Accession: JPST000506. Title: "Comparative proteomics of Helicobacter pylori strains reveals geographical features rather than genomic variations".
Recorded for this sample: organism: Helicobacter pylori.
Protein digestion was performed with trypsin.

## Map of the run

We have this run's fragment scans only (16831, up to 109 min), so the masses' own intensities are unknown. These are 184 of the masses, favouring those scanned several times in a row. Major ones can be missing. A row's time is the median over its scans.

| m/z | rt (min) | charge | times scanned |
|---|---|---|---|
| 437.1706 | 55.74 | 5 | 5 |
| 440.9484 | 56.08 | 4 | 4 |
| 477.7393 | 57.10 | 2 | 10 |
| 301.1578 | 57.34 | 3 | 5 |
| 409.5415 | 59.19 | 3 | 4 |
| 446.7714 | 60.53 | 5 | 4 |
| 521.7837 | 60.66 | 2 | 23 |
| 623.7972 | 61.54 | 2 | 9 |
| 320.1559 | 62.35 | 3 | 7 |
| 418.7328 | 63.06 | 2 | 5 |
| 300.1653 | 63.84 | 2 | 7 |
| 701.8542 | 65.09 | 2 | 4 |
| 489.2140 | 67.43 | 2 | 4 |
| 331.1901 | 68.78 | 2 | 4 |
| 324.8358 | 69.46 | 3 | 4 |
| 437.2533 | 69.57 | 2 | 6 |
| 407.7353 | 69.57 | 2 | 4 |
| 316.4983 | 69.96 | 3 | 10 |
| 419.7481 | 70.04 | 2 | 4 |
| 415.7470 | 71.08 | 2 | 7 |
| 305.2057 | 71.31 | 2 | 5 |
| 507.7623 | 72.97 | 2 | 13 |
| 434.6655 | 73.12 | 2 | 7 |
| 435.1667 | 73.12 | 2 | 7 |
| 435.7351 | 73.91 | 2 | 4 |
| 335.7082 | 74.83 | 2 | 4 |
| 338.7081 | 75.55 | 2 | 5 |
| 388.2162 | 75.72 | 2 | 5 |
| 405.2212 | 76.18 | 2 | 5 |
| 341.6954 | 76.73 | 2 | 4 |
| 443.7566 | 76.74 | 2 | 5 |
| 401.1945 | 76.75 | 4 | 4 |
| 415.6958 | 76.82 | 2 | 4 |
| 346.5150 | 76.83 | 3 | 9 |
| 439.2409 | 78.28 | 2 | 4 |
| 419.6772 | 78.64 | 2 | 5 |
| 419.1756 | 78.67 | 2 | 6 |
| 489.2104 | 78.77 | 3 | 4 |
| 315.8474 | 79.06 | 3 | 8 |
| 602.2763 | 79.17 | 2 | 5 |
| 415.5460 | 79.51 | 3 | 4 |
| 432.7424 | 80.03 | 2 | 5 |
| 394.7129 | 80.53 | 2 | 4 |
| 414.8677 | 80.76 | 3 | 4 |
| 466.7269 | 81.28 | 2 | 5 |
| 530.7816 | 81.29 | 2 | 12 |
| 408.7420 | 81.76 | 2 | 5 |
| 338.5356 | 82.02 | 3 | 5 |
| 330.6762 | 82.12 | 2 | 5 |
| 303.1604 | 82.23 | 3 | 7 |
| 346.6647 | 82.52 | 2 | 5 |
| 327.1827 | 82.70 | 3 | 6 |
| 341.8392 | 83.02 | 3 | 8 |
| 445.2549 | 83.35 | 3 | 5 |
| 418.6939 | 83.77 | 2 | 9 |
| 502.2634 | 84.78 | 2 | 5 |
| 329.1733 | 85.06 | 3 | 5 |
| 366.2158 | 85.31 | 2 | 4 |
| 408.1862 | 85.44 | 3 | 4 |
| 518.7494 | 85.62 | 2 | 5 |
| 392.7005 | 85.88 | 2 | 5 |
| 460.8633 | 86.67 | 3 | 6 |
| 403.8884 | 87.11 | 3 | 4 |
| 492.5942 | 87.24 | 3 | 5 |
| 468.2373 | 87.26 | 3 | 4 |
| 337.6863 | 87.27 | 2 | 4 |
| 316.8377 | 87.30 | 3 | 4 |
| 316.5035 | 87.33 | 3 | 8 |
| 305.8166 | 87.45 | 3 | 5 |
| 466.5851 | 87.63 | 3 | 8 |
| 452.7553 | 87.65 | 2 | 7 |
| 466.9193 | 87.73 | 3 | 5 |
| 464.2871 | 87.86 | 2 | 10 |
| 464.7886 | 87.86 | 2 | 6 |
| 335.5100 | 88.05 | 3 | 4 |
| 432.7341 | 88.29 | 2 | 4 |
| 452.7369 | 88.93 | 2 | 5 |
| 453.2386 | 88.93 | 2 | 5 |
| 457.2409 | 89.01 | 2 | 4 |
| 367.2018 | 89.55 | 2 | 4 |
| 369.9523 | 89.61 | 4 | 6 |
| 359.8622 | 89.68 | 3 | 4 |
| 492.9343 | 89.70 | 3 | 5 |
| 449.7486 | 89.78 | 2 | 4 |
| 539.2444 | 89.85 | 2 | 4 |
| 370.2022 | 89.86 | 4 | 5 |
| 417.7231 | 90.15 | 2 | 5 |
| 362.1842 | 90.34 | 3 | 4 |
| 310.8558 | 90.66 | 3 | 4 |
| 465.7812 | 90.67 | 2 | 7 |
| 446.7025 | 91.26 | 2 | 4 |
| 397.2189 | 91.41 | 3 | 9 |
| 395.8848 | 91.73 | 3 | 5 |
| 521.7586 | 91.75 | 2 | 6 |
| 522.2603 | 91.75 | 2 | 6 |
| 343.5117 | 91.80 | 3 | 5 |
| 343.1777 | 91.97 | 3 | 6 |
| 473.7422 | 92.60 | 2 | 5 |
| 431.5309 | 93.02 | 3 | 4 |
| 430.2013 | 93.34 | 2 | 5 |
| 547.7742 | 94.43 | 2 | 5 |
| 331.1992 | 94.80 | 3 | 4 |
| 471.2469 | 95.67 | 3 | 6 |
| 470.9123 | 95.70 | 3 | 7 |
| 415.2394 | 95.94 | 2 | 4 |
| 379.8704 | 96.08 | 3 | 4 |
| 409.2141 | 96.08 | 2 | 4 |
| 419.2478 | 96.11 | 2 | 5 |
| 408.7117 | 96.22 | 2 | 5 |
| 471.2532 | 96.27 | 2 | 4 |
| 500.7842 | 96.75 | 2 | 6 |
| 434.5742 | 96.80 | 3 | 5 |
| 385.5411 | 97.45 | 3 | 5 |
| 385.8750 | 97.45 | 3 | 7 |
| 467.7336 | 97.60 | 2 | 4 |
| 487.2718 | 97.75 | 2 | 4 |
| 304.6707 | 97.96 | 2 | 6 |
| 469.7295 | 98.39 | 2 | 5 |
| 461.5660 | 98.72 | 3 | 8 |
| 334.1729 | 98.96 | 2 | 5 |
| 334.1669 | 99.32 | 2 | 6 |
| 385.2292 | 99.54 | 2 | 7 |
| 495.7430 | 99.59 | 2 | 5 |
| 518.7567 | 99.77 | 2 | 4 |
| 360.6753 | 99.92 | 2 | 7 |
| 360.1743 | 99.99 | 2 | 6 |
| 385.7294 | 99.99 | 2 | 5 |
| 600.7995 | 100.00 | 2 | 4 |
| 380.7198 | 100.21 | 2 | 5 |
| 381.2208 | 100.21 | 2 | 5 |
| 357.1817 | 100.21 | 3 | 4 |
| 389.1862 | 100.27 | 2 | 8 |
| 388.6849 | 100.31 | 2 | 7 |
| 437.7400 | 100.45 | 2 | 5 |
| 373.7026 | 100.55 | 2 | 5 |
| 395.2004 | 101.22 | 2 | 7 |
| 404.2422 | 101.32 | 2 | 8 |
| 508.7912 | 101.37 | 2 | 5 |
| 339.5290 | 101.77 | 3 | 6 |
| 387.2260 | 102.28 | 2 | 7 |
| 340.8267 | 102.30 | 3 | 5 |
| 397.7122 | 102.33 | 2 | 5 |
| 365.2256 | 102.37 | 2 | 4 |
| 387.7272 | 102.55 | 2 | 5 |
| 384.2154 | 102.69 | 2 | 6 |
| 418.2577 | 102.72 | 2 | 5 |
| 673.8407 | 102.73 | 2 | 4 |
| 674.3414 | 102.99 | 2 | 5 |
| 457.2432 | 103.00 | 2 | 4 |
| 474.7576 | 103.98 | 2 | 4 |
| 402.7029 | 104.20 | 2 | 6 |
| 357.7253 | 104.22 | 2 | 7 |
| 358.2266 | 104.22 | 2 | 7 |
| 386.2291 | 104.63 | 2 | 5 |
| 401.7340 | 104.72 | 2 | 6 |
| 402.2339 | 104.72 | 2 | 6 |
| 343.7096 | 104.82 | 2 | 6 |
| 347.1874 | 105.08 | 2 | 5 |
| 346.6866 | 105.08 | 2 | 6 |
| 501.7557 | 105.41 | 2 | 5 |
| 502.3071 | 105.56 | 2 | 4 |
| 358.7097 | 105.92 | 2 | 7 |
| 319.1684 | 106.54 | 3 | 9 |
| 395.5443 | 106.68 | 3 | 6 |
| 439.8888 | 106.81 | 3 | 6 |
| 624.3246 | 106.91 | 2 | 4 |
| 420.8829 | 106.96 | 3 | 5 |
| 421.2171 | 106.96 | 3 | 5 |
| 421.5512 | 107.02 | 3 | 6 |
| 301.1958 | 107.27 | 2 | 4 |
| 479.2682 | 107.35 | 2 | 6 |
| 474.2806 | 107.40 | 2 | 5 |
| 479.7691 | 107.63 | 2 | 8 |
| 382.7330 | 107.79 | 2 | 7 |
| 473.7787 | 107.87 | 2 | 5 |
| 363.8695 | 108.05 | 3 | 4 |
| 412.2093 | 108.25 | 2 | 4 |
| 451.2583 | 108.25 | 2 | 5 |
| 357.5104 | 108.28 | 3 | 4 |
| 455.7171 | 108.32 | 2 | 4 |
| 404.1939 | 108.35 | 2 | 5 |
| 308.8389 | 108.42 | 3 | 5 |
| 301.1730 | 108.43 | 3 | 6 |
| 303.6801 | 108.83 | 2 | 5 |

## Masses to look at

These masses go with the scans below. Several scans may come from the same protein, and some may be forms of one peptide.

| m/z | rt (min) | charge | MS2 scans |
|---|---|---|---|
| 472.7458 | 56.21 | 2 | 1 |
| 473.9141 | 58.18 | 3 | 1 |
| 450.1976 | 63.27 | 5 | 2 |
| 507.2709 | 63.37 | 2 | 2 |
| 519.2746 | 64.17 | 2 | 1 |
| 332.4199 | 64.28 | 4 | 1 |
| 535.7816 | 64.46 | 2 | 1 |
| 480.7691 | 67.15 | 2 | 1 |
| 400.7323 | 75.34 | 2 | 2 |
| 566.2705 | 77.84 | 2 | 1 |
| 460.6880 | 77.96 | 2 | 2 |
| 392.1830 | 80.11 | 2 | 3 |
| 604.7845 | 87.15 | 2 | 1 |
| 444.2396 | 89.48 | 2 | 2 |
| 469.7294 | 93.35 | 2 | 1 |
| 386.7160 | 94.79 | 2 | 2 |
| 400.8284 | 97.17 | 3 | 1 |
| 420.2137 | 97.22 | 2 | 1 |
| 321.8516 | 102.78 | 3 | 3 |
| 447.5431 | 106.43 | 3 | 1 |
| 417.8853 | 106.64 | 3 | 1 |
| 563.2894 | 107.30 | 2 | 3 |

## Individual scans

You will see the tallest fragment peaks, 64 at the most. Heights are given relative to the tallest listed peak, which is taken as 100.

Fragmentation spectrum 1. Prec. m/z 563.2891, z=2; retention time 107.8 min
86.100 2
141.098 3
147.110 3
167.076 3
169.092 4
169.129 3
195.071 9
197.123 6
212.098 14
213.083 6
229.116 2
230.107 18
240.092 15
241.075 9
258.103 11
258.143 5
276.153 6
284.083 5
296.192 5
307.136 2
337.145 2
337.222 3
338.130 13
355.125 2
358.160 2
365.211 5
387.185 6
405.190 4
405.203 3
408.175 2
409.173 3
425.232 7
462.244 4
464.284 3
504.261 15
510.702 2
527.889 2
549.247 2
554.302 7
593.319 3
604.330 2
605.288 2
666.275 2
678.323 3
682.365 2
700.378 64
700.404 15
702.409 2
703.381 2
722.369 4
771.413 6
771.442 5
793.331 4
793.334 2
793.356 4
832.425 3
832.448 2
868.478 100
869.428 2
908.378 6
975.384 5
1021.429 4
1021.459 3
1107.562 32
Interpreted peaks: none made
Top candidate: unknown

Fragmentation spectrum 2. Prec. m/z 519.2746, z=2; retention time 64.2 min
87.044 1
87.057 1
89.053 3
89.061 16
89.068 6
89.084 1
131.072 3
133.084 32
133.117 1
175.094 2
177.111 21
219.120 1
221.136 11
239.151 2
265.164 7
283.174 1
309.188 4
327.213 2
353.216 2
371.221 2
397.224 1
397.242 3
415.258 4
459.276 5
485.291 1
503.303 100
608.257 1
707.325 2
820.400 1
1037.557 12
Interpreted peaks: a2 at 87.057, b6 at 608.257, b7 at 707.325, b8 at 820.400
Top candidate: GGNH[+57.0215]QGVLAK, probability 0.25 or [+57.0215]-GGNHQGVLAK, probability 0.10
Positional isomers that this scan does not fully resolve.

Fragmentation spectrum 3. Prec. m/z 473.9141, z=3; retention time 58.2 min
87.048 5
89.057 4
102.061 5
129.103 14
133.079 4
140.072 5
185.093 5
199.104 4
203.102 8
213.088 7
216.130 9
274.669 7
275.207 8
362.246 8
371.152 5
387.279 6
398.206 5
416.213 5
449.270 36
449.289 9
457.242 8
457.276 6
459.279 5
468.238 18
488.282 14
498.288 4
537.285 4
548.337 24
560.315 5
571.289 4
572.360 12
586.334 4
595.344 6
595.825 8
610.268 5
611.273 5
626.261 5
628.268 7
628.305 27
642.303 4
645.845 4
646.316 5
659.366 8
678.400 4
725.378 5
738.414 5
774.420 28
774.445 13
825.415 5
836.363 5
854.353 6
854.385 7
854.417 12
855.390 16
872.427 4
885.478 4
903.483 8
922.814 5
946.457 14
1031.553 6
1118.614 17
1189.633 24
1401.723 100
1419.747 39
Interpreted peaks: y1-H2O at 129.103, a2 at 203.102, b2-H2O at 213.088, y5(2+) at 274.669, y2 at 275.207, y3 at 362.246, b4-H2O at 371.152, internal ASKE at 416.213, y4 at 449.270, precursor-NH3(3+) at 468.238, y5 at 548.337, b6-H2O at 628.305, y12(2+) at 645.845, b6 at 646.316, y6-H2O at 659.366, y7 at 774.445, b8-H2O at 854.385, b8-NH3 at 855.390, y8-H2O at 885.478, y8 at 903.483, y9 at 1031.553, y10 at 1118.614, y11 at 1189.633
Top candidate: ETASKEPEVSSKK, probability 0.99

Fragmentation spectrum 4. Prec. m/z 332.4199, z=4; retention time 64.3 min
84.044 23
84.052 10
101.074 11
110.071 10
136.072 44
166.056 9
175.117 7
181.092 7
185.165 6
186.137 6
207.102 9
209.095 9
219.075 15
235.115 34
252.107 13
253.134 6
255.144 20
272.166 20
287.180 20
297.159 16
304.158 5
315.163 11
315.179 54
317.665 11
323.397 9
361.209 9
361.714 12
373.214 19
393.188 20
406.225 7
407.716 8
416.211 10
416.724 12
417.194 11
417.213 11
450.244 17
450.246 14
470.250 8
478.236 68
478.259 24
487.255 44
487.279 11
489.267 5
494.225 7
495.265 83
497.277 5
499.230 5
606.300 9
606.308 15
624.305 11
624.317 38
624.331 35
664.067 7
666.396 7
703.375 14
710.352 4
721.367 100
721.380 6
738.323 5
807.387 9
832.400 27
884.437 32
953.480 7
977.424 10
Interpreted peaks: immonium Q-NH3 at 84.044, immonium H at 110.071, immonium Y at 136.072, y1 at 175.117, a1 at 186.137, y2-NH3 at 255.144, y2 at 272.166, a2 at 287.180, b2-H2O at 297.159, b2 at 315.179, y3 at 373.214, y7-H2O(2+) at 416.211, a3 at 450.246, b3 at 478.236, y4 at 487.255, b4 at 606.300, y5-H2O at 606.308, y5 at 624.317, y6-H2O at 703.375, y6 at 721.380, y7-NH3 at 832.400
Top candidate: [+57.0215]-RTYQPHNTPR, probability 0.70

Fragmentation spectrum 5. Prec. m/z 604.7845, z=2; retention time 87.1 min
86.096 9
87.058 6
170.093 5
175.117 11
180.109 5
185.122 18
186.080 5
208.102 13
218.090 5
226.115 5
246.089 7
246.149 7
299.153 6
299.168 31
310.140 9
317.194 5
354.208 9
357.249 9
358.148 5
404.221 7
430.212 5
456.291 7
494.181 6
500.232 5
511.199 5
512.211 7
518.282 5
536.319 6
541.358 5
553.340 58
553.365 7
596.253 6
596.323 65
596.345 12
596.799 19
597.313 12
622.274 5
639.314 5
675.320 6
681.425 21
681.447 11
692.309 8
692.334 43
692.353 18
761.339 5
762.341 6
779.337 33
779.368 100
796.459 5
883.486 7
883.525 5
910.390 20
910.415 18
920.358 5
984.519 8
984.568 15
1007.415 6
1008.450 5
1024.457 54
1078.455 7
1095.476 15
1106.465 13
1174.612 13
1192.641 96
Interpreted peaks: immonium L/I at 86.096, y1 at 175.117, b3 at 299.168, y3 at 317.194, y4 at 404.221, b4 at 430.212, y7 at 692.334, y8-H2O at 761.339, y8-NH3 at 762.341, y8 at 779.368, y9 at 910.415, y10-NH3 at 1007.415, y10 at 1024.457, y11-NH3 at 1078.455, y11 at 1095.476
Top candidate: LANMSSSNSAAR, probability 0.99

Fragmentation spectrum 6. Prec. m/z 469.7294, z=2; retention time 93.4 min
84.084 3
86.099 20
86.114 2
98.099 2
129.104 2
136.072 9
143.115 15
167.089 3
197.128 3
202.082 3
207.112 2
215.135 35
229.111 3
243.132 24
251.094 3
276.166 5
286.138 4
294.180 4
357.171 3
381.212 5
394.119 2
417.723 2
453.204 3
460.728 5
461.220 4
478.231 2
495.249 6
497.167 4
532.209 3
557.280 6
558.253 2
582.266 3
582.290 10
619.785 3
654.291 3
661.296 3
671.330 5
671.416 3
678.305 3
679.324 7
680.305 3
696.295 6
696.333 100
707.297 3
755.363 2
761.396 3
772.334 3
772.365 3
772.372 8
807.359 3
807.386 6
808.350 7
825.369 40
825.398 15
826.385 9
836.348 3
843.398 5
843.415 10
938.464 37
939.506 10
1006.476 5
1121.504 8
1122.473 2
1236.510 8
Interpreted peaks: immonium L/I at 86.099, internal NS at 202.082, a2 at 215.135, b2 at 243.132, y2 at 294.180, b3 at 357.171, y3 at 381.212, precursor-H2O(2+) at 460.728, precursor-NH3(2+) at 461.220, y4-NH3 at 478.231, y4 at 495.249, b5 at 558.253, y5 at 582.290, y6-H2O at 678.305, y6 at 696.333, y7-H2O at 807.359, y7-NH3 at 808.350, y7 at 825.369
Top candidate: LENSNSFK, probability 0.99

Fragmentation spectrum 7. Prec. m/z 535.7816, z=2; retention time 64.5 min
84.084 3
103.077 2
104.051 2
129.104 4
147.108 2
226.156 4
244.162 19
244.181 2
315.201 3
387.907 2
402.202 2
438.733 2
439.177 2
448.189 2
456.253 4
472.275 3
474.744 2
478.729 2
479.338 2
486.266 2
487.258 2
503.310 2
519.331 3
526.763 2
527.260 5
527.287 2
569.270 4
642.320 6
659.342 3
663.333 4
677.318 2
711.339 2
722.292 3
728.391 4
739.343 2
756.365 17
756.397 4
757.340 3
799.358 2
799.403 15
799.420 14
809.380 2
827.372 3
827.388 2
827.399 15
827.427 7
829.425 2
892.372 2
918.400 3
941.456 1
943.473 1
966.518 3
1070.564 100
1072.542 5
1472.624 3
Interpreted peaks: y2-H2O at 226.156, y2 at 244.162, y3 at 315.201, b3 at 456.253, y5 at 486.266, precursor-NH3(2+) at 527.260, b5 at 642.320, b6-NH3 at 739.343, b6 at 756.365, a7 at 799.403, b7-H2O at 809.380, b7 at 827.399, precursor at 1070.564
Top candidate: [+57.0215]-RIEEGNAPK, probability 0.60 or RIE[+57.0215]EGNAPK, probability 0.05
Positional isomers that this scan does not fully resolve.

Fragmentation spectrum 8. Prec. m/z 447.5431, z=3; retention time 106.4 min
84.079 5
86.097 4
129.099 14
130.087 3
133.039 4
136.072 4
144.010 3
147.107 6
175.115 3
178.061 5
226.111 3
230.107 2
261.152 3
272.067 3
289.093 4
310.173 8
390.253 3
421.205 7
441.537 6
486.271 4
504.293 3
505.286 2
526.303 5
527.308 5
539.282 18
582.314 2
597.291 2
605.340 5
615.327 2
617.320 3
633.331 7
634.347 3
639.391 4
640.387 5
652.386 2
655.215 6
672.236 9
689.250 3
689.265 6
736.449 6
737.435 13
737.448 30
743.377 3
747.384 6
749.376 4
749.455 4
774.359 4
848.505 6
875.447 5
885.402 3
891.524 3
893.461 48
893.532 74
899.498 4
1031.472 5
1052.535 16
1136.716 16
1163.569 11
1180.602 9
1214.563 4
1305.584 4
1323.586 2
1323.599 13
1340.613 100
Interpreted peaks: immonium K-NH3 at 84.079, immonium L/I at 86.097, y1-NH3 at 130.087, b2-NH3 at 272.067, b2 at 289.093, y2 at 310.173, y3-NH3 at 421.205, precursor-H2O(3+) at 441.537, y4 at 539.282, y5-H2O at 634.347, b5-NH3 at 672.236, b5 at 689.265, b7-H2O at 885.402, b8 at 1031.472, y8 at 1052.535, y9-NH3 at 1163.569, y9 at 1180.602
Top candidate: C[+57.0215]QDREITQYK, probability 0.99

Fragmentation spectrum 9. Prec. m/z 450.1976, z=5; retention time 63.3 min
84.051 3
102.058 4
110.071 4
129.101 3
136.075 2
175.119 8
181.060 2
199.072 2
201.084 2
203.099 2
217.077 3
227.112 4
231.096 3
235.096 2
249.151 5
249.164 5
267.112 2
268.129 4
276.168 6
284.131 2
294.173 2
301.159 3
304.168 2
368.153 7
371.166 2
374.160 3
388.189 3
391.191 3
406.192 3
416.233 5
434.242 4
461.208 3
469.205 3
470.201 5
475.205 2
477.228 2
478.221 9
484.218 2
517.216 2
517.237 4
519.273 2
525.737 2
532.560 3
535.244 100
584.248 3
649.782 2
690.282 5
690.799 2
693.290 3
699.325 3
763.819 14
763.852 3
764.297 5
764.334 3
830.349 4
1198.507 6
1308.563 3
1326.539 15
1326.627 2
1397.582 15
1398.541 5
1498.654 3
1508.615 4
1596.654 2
Interpreted peaks: immonium H at 110.071, internal EA at 201.084, a2 at 203.099, y2-H2O at 217.077, b2 at 231.096, y2 at 235.096, y5(2+) at 268.129, internal GSR at 301.159, b3 at 368.153, y3-NH3 at 374.160, internal GSRS at 388.189, y3 at 391.191, y4-NH3 at 461.208, b4 at 469.205, b8-H2O(2+) at 475.205, y4 at 478.221, b8(2+) at 484.218, y10-NH3(2+) at 517.216, y5-H2O at 517.237, y10(2+) at 525.737, y5 at 535.244, b12-H2O(2+) at 690.282, b6 at 693.290, b13(2+) at 763.819, b7 at 830.349, b11 at 1326.539, b12 at 1397.582, b13-H2O at 1508.615
Top candidate: TEHTHSHHTEEAESVGSRSE, probability 0.75

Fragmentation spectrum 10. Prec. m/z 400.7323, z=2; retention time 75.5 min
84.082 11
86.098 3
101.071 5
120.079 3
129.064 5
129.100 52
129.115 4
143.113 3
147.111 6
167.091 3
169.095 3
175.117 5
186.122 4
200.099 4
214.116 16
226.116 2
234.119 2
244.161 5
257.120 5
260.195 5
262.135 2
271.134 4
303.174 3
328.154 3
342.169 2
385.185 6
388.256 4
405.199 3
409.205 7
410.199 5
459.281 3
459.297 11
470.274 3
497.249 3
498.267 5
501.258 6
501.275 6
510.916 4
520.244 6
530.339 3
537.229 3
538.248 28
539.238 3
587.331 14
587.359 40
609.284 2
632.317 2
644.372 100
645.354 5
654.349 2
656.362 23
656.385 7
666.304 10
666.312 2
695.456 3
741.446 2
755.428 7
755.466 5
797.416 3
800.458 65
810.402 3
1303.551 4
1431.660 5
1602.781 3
Interpreted peaks: immonium L/I at 86.098, immonium Q at 101.071, internal GA at 129.064, a1 at 129.100, y1 at 147.111, a2 at 186.122, b2 at 214.116, y2 at 260.195, y3 at 388.256, y4 at 459.297, y5 at 530.339, y6 at 587.359, y7 at 644.372, b7 at 654.349, precursor at 800.458
Top candidate: [+57.0215]-VGGAAQIK, probability 0.75

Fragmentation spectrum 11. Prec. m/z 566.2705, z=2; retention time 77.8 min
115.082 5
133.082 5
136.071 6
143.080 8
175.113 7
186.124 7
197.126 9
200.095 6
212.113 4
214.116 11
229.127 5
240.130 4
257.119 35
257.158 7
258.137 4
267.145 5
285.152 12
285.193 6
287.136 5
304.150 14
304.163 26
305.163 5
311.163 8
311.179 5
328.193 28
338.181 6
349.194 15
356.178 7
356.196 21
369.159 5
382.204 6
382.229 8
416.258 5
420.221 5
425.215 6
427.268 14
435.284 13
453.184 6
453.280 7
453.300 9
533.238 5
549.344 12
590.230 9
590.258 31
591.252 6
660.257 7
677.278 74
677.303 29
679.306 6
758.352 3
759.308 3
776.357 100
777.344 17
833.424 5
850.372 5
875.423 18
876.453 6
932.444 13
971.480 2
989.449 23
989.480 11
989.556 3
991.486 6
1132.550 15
Interpreted peaks: b2 at 143.080, y2-NH3 at 287.136, y2 at 304.163, b5-H2O at 338.181, b5 at 356.196, y4 at 533.238, y5 at 590.258, y6-NH3 at 660.257, y6 at 677.278, y7-H2O at 758.352, y7 at 776.357, y8 at 875.423, y9 at 932.444, y10 at 989.480
Top candidate: AAGGVVSGNDER, probability 0.99

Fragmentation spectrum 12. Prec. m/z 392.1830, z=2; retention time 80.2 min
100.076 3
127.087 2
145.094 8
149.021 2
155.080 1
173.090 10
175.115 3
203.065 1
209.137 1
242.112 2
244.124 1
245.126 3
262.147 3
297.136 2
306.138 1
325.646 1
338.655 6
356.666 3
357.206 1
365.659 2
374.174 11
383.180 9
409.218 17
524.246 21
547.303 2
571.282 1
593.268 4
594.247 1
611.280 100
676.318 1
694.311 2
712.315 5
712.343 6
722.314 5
Interpreted peaks: a2 at 145.094, b2-H2O at 155.080, b2 at 173.090, y1 at 175.115, internal SD at 203.065, b3-H2O at 242.112, y2-NH3 at 245.126, y2 at 262.147, y5-H2O(2+) at 297.136, y5(2+) at 306.138, y6(2+) at 356.666, precursor-H2O(2+) at 383.180, y3 at 409.218, y4 at 524.246, y5-H2O at 593.268, y5-NH3 at 594.247, y5 at 611.280, y6-H2O at 694.311, y6 at 712.315
Top candidate: ATSDFSR, probability 0.99

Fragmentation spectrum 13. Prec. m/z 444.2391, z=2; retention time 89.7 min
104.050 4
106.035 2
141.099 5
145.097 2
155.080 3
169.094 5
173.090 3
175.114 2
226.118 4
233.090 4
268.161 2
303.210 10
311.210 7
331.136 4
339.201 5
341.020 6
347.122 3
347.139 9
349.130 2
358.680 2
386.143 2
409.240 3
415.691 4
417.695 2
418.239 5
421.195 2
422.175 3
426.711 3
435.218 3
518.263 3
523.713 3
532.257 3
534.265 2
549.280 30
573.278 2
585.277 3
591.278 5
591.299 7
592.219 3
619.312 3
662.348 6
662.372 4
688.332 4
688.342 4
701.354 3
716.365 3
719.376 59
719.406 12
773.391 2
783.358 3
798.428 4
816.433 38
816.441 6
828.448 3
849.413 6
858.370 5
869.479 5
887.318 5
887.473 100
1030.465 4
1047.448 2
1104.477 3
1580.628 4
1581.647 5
Interpreted peaks: immonium M at 104.050, b2 at 169.094, b3 at 226.118, y2 at 303.210, b4 at 339.201, y3 at 418.239, y4-NH3 at 532.257, y4 at 549.280, b6 at 585.277, y5 at 662.372, y6 at 719.376, y7-H2O at 798.428, y7 at 816.441, precursor at 887.473
Top candidate: APGIMDRK, probability 0.99

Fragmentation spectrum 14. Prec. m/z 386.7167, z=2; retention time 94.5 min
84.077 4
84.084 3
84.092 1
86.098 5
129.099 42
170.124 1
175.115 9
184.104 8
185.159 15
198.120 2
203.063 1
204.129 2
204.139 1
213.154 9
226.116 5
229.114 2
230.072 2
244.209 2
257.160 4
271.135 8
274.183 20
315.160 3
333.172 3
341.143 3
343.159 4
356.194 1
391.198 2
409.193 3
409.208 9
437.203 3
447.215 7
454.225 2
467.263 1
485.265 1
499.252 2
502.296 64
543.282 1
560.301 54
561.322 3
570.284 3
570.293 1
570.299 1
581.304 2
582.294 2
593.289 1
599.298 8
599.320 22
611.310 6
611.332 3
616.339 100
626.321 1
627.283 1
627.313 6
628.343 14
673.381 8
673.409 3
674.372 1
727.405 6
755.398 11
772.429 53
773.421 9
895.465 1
Interpreted peaks: none made
Top candidate: no reliable match

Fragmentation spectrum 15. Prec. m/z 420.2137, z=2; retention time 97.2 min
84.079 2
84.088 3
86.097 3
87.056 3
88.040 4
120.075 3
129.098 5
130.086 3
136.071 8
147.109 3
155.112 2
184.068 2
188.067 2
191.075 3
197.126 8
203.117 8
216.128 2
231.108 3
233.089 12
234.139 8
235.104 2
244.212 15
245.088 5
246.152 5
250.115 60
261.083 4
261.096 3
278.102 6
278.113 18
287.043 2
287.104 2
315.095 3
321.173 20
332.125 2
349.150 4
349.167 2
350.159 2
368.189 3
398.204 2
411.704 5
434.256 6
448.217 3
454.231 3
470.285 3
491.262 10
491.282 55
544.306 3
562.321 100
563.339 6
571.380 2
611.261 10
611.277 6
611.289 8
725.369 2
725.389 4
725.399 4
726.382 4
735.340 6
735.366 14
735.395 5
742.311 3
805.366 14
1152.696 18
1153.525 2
Interpreted peaks: immonium L/I at 86.097, a1 at 87.056, y1-NH3 at 130.086, a2 at 250.115, b2-NH3 at 261.083, b2 at 278.113, y3 at 321.173, b3-NH3 at 332.125, b3 at 349.150, precursor-NH3(2+) at 411.704, y4 at 434.256, y5 at 491.282, y6-H2O at 544.306, y6 at 562.321, y7 at 725.389
Top candidate: NYAGISSK, probability 0.99

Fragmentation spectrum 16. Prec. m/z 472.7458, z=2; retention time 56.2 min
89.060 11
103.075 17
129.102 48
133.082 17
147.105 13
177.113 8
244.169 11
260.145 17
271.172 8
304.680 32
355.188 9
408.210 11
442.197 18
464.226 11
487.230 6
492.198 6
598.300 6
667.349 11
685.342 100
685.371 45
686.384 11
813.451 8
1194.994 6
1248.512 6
Interpreted peaks: y1-H2O at 129.102, y2 at 244.169, b2 at 260.145, internal PTNE at 442.197, precursor-NH3(2+) at 464.226, y6-H2O at 667.349, y6 at 685.342, y7 at 813.451
Top candidate: MKPTNEPK, probability 0.65

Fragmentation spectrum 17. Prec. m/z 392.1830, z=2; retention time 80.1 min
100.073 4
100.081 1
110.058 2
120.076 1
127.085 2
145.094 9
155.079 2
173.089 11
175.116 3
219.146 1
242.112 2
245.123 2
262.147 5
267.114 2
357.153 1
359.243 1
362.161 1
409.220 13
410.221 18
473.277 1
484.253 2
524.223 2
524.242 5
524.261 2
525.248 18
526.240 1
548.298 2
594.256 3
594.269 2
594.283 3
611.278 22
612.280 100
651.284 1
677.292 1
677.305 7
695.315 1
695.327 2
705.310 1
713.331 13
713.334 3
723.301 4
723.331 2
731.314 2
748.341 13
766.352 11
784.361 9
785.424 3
The same precursor as scan 12 and at about the same time. Recurring here: that scan's b2, y1, y2, y3, y4 and y5.
Interpreted peaks: immonium F at 120.076, a2 at 145.094, b2-H2O at 155.079, b2 at 173.089, y1 at 175.116, b3-H2O at 242.112, y2-NH3 at 245.123, y2 at 262.147, y3 at 409.220, y4 at 524.242, y5-NH3 at 594.256, y5 at 611.278
Top candidate: ATSDFSR, probability 0.99

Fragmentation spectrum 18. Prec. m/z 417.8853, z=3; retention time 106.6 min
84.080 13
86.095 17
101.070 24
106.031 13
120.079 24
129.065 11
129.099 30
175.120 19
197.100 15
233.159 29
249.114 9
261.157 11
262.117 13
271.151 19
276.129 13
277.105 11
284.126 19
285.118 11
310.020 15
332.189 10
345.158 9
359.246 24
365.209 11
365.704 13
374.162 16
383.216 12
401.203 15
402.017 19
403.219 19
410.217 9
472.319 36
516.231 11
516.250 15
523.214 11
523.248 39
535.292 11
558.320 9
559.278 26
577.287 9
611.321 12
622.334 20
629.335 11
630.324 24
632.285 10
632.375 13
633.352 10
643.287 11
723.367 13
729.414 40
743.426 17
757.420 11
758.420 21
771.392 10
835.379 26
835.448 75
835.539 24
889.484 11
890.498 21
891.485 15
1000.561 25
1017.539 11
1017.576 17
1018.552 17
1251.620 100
Interpreted peaks: immonium L/I at 86.095, y1 at 175.120, b2-NH3 at 197.100, y3 at 359.246, y6(2+) at 365.209, y4 at 472.319, b4 at 523.248, y6 at 729.414
Top candidate: GRH[+57.0215]DPC[+57.0215]IAIR, probability 0.15 or [+57.0215]-GRHDPC[+57.0215]IAIR, probability 0.15
Positional isomers that this scan does not fully resolve.

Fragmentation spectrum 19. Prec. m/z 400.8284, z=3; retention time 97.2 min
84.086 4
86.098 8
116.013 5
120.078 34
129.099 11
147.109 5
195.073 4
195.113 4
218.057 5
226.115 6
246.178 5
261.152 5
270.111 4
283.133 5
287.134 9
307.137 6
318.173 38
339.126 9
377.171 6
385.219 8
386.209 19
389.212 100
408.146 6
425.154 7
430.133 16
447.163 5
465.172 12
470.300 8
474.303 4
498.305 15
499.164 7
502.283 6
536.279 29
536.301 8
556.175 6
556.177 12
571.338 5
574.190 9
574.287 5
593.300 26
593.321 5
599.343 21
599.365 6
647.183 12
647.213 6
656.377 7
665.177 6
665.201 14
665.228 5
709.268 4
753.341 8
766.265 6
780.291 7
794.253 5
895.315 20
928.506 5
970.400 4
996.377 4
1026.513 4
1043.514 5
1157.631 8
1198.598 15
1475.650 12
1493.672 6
Interpreted peaks: immonium F at 120.078, y4(2+) at 195.113, internal GC[+57.0215] at 218.057, y2 at 261.152, b3-H2O at 270.111, y3 at 318.173, y7(2+) at 377.171, y4 at 389.212, b4-H2O at 430.133, y5 at 536.279, y6 at 593.300, b6-H2O at 647.183, b6 at 665.201, y7 at 753.341, b7-H2O at 794.253, y9 at 970.400
Top candidate: ETGC[+57.0215]C[+57.0215]GFAGNK, probability 0.99

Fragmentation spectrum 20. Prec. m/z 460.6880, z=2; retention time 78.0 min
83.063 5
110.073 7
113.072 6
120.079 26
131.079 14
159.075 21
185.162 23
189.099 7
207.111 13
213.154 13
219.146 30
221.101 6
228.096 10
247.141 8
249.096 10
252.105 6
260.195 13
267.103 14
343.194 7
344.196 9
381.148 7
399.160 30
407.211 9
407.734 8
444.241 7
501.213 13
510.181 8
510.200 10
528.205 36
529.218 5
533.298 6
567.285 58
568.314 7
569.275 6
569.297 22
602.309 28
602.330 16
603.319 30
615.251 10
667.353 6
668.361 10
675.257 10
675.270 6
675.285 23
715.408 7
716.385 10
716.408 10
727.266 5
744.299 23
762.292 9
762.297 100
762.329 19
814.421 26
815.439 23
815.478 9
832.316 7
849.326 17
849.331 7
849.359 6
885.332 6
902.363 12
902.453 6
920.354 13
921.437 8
Interpreted peaks: immonium H at 110.073, immonium F at 120.079, a2 at 131.079, b2 at 159.075, b3-H2O at 228.096, y3-H2O at 381.148, y3 at 399.160, y4 at 528.205, y5 at 675.270, y6-H2O at 744.299, y6 at 762.297, y7-NH3 at 832.316, y7 at 849.331
Top candidate: ASSFEHNE, probability 0.99

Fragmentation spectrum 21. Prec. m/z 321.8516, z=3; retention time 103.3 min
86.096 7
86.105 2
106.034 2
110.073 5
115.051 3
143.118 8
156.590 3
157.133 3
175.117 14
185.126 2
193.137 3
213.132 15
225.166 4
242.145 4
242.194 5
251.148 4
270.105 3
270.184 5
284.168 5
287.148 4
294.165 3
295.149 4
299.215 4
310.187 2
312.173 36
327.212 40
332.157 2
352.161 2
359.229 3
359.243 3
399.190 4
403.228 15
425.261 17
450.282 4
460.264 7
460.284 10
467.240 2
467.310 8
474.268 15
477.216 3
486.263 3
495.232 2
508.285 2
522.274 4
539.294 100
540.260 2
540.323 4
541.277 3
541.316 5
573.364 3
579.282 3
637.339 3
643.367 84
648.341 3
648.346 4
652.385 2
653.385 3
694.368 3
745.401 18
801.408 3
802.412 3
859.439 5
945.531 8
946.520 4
Interpreted peaks: immonium L/I at 86.096, immonium H at 110.073, y2(2+) at 156.590, y1 at 175.117, y3(2+) at 213.132, a2 at 242.194, internal LH at 251.148, internal GPD at 270.105, y2-H2O at 294.165, y2-NH3 at 295.149, a3 at 299.215, b3-NH3 at 310.187, y2 at 312.173, b3 at 327.212, y3 at 425.261, b5-NH3 at 522.274, b5 at 539.294, y5 at 637.339, b6 at 652.385, y6 at 694.368
Top candidate: RIGPDLHR, probability 0.98

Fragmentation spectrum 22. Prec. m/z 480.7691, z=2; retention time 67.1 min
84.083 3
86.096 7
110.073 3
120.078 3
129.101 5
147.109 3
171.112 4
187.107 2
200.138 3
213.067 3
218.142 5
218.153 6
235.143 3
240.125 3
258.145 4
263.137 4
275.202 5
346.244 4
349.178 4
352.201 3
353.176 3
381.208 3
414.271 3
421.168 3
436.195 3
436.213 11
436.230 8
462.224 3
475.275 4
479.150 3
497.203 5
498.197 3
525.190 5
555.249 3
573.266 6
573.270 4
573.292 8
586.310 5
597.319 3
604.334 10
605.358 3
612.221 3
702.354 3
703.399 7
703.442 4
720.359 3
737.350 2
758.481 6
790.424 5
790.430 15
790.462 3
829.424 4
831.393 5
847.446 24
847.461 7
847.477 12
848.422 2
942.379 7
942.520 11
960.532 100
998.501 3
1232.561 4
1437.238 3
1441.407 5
Interpreted peaks: immonium L/I at 86.096, y1-H2O at 129.101, b2 at 171.112, b3 at 258.145, y3 at 346.244, y6(2+) at 352.201, y5-H2O at 586.310, y5 at 604.334, y6 at 703.399, y7 at 790.430, y8 at 847.446, precursor at 960.532
Top candidate: LGSVEEAKK, probability 0.98

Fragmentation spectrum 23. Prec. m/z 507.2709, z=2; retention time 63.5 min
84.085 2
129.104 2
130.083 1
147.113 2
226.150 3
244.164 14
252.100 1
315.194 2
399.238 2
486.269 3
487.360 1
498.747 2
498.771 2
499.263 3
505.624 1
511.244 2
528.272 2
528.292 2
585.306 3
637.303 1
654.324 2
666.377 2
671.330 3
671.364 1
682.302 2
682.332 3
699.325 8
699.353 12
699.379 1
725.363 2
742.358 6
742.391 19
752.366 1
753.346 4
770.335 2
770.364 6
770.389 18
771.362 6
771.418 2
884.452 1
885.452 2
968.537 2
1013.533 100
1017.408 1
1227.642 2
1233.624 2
Interpreted peaks: y1-H2O at 129.104, y1 at 147.113, y2 at 244.164, b3 at 399.238, y5 at 486.269, precursor-NH3(2+) at 498.771, b4-NH3 at 511.244, b4 at 528.272, b5 at 585.306, b6-NH3 at 682.332, b6 at 699.353, a7 at 742.391, b7-H2O at 752.366, b7-NH3 at 753.346, b7 at 770.389
Top candidate: RIEEGNAPK, probability 0.99

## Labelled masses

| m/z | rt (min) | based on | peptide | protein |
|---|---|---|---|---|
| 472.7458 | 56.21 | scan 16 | MKPTNEPK (uncertain) | ftsH, if the peptide is right |
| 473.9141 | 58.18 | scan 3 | ETASKEPEVSSKK | a variant or close relative of Sodium:calcium antiporter (A0ABD7CBC3) |
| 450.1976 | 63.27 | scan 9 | TEHTHSHHTEEAESVGSRSE (uncertain) | - |
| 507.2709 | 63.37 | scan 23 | RIEEGNAPK | Dihydroorotate dehydrogenase (A0A0L0PIX6) |
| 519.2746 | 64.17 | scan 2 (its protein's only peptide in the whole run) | GGNH[+57.0215]QGVLAK (only a guess) | rlmB, if the peptide is right (rests on one peptide) |
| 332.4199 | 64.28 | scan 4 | [+57.0215]-RTYQPHNTPR (uncertain) | rpmH, if the peptide is right |
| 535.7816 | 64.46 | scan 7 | [+57.0215]-RIEEGNAPK (uncertain) | Dihydroorotate dehydrogenase (A0A0L0PIX6), if the peptide is right |
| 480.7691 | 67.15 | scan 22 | LGSVEEAKK | ccoO |
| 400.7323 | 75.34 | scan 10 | [+57.0215]-VGGAAQIK (uncertain) | atpA, if the peptide is right |
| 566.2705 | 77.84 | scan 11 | AAGGVVSGNDER | ftsH |
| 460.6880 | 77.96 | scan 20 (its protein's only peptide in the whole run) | ASSFEHNE | Putative nickel-responsive regulator (A0A2T6SRB2) (rests on one peptide) |
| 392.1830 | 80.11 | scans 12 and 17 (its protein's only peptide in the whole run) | ATSDFSR | cagA (rests on one peptide) |
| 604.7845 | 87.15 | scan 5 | LANMSSSNSAAR | a variant or close relative of virB11 |
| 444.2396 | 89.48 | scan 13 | APGIMDRK | atpA |
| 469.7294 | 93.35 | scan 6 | LENSNSFK | Sialidase domain-containing protein (A0AB74KNM2) |
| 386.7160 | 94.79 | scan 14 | unassigned | - |
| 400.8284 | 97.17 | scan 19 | ETGC[+57.0215]C[+57.0215]GFAGNK | D-lactate dehydrogenase (cytochrome) (A0AAE7ATE6) |
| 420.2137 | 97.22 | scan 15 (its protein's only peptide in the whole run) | NYAGISSK | ABC transporter substrate-binding protein (A0A7K1P0M4) (rests on one peptide) |
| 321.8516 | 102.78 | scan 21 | RIGPDLHR | ccoO |
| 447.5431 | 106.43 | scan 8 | C[+57.0215]QDREITQYK | YifB family Mg chelatase-like AAA ATPase (A0A7K1P0C2) |
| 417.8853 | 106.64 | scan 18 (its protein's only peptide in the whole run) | GRH[+57.0215]DPC[+57.0215]IAIR (only a guess) | aroC, if the peptide is right (rests on one peptide) |
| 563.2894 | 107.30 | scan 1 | unassigned | - |

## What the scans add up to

- Scans 21 and 22: 2 peptides of Cytochrome-c oxidase, cbb3-type subunit II (ccoO, A0A496JFL0). These scans cover residues 100-107 and 172-180 of its 232 residues.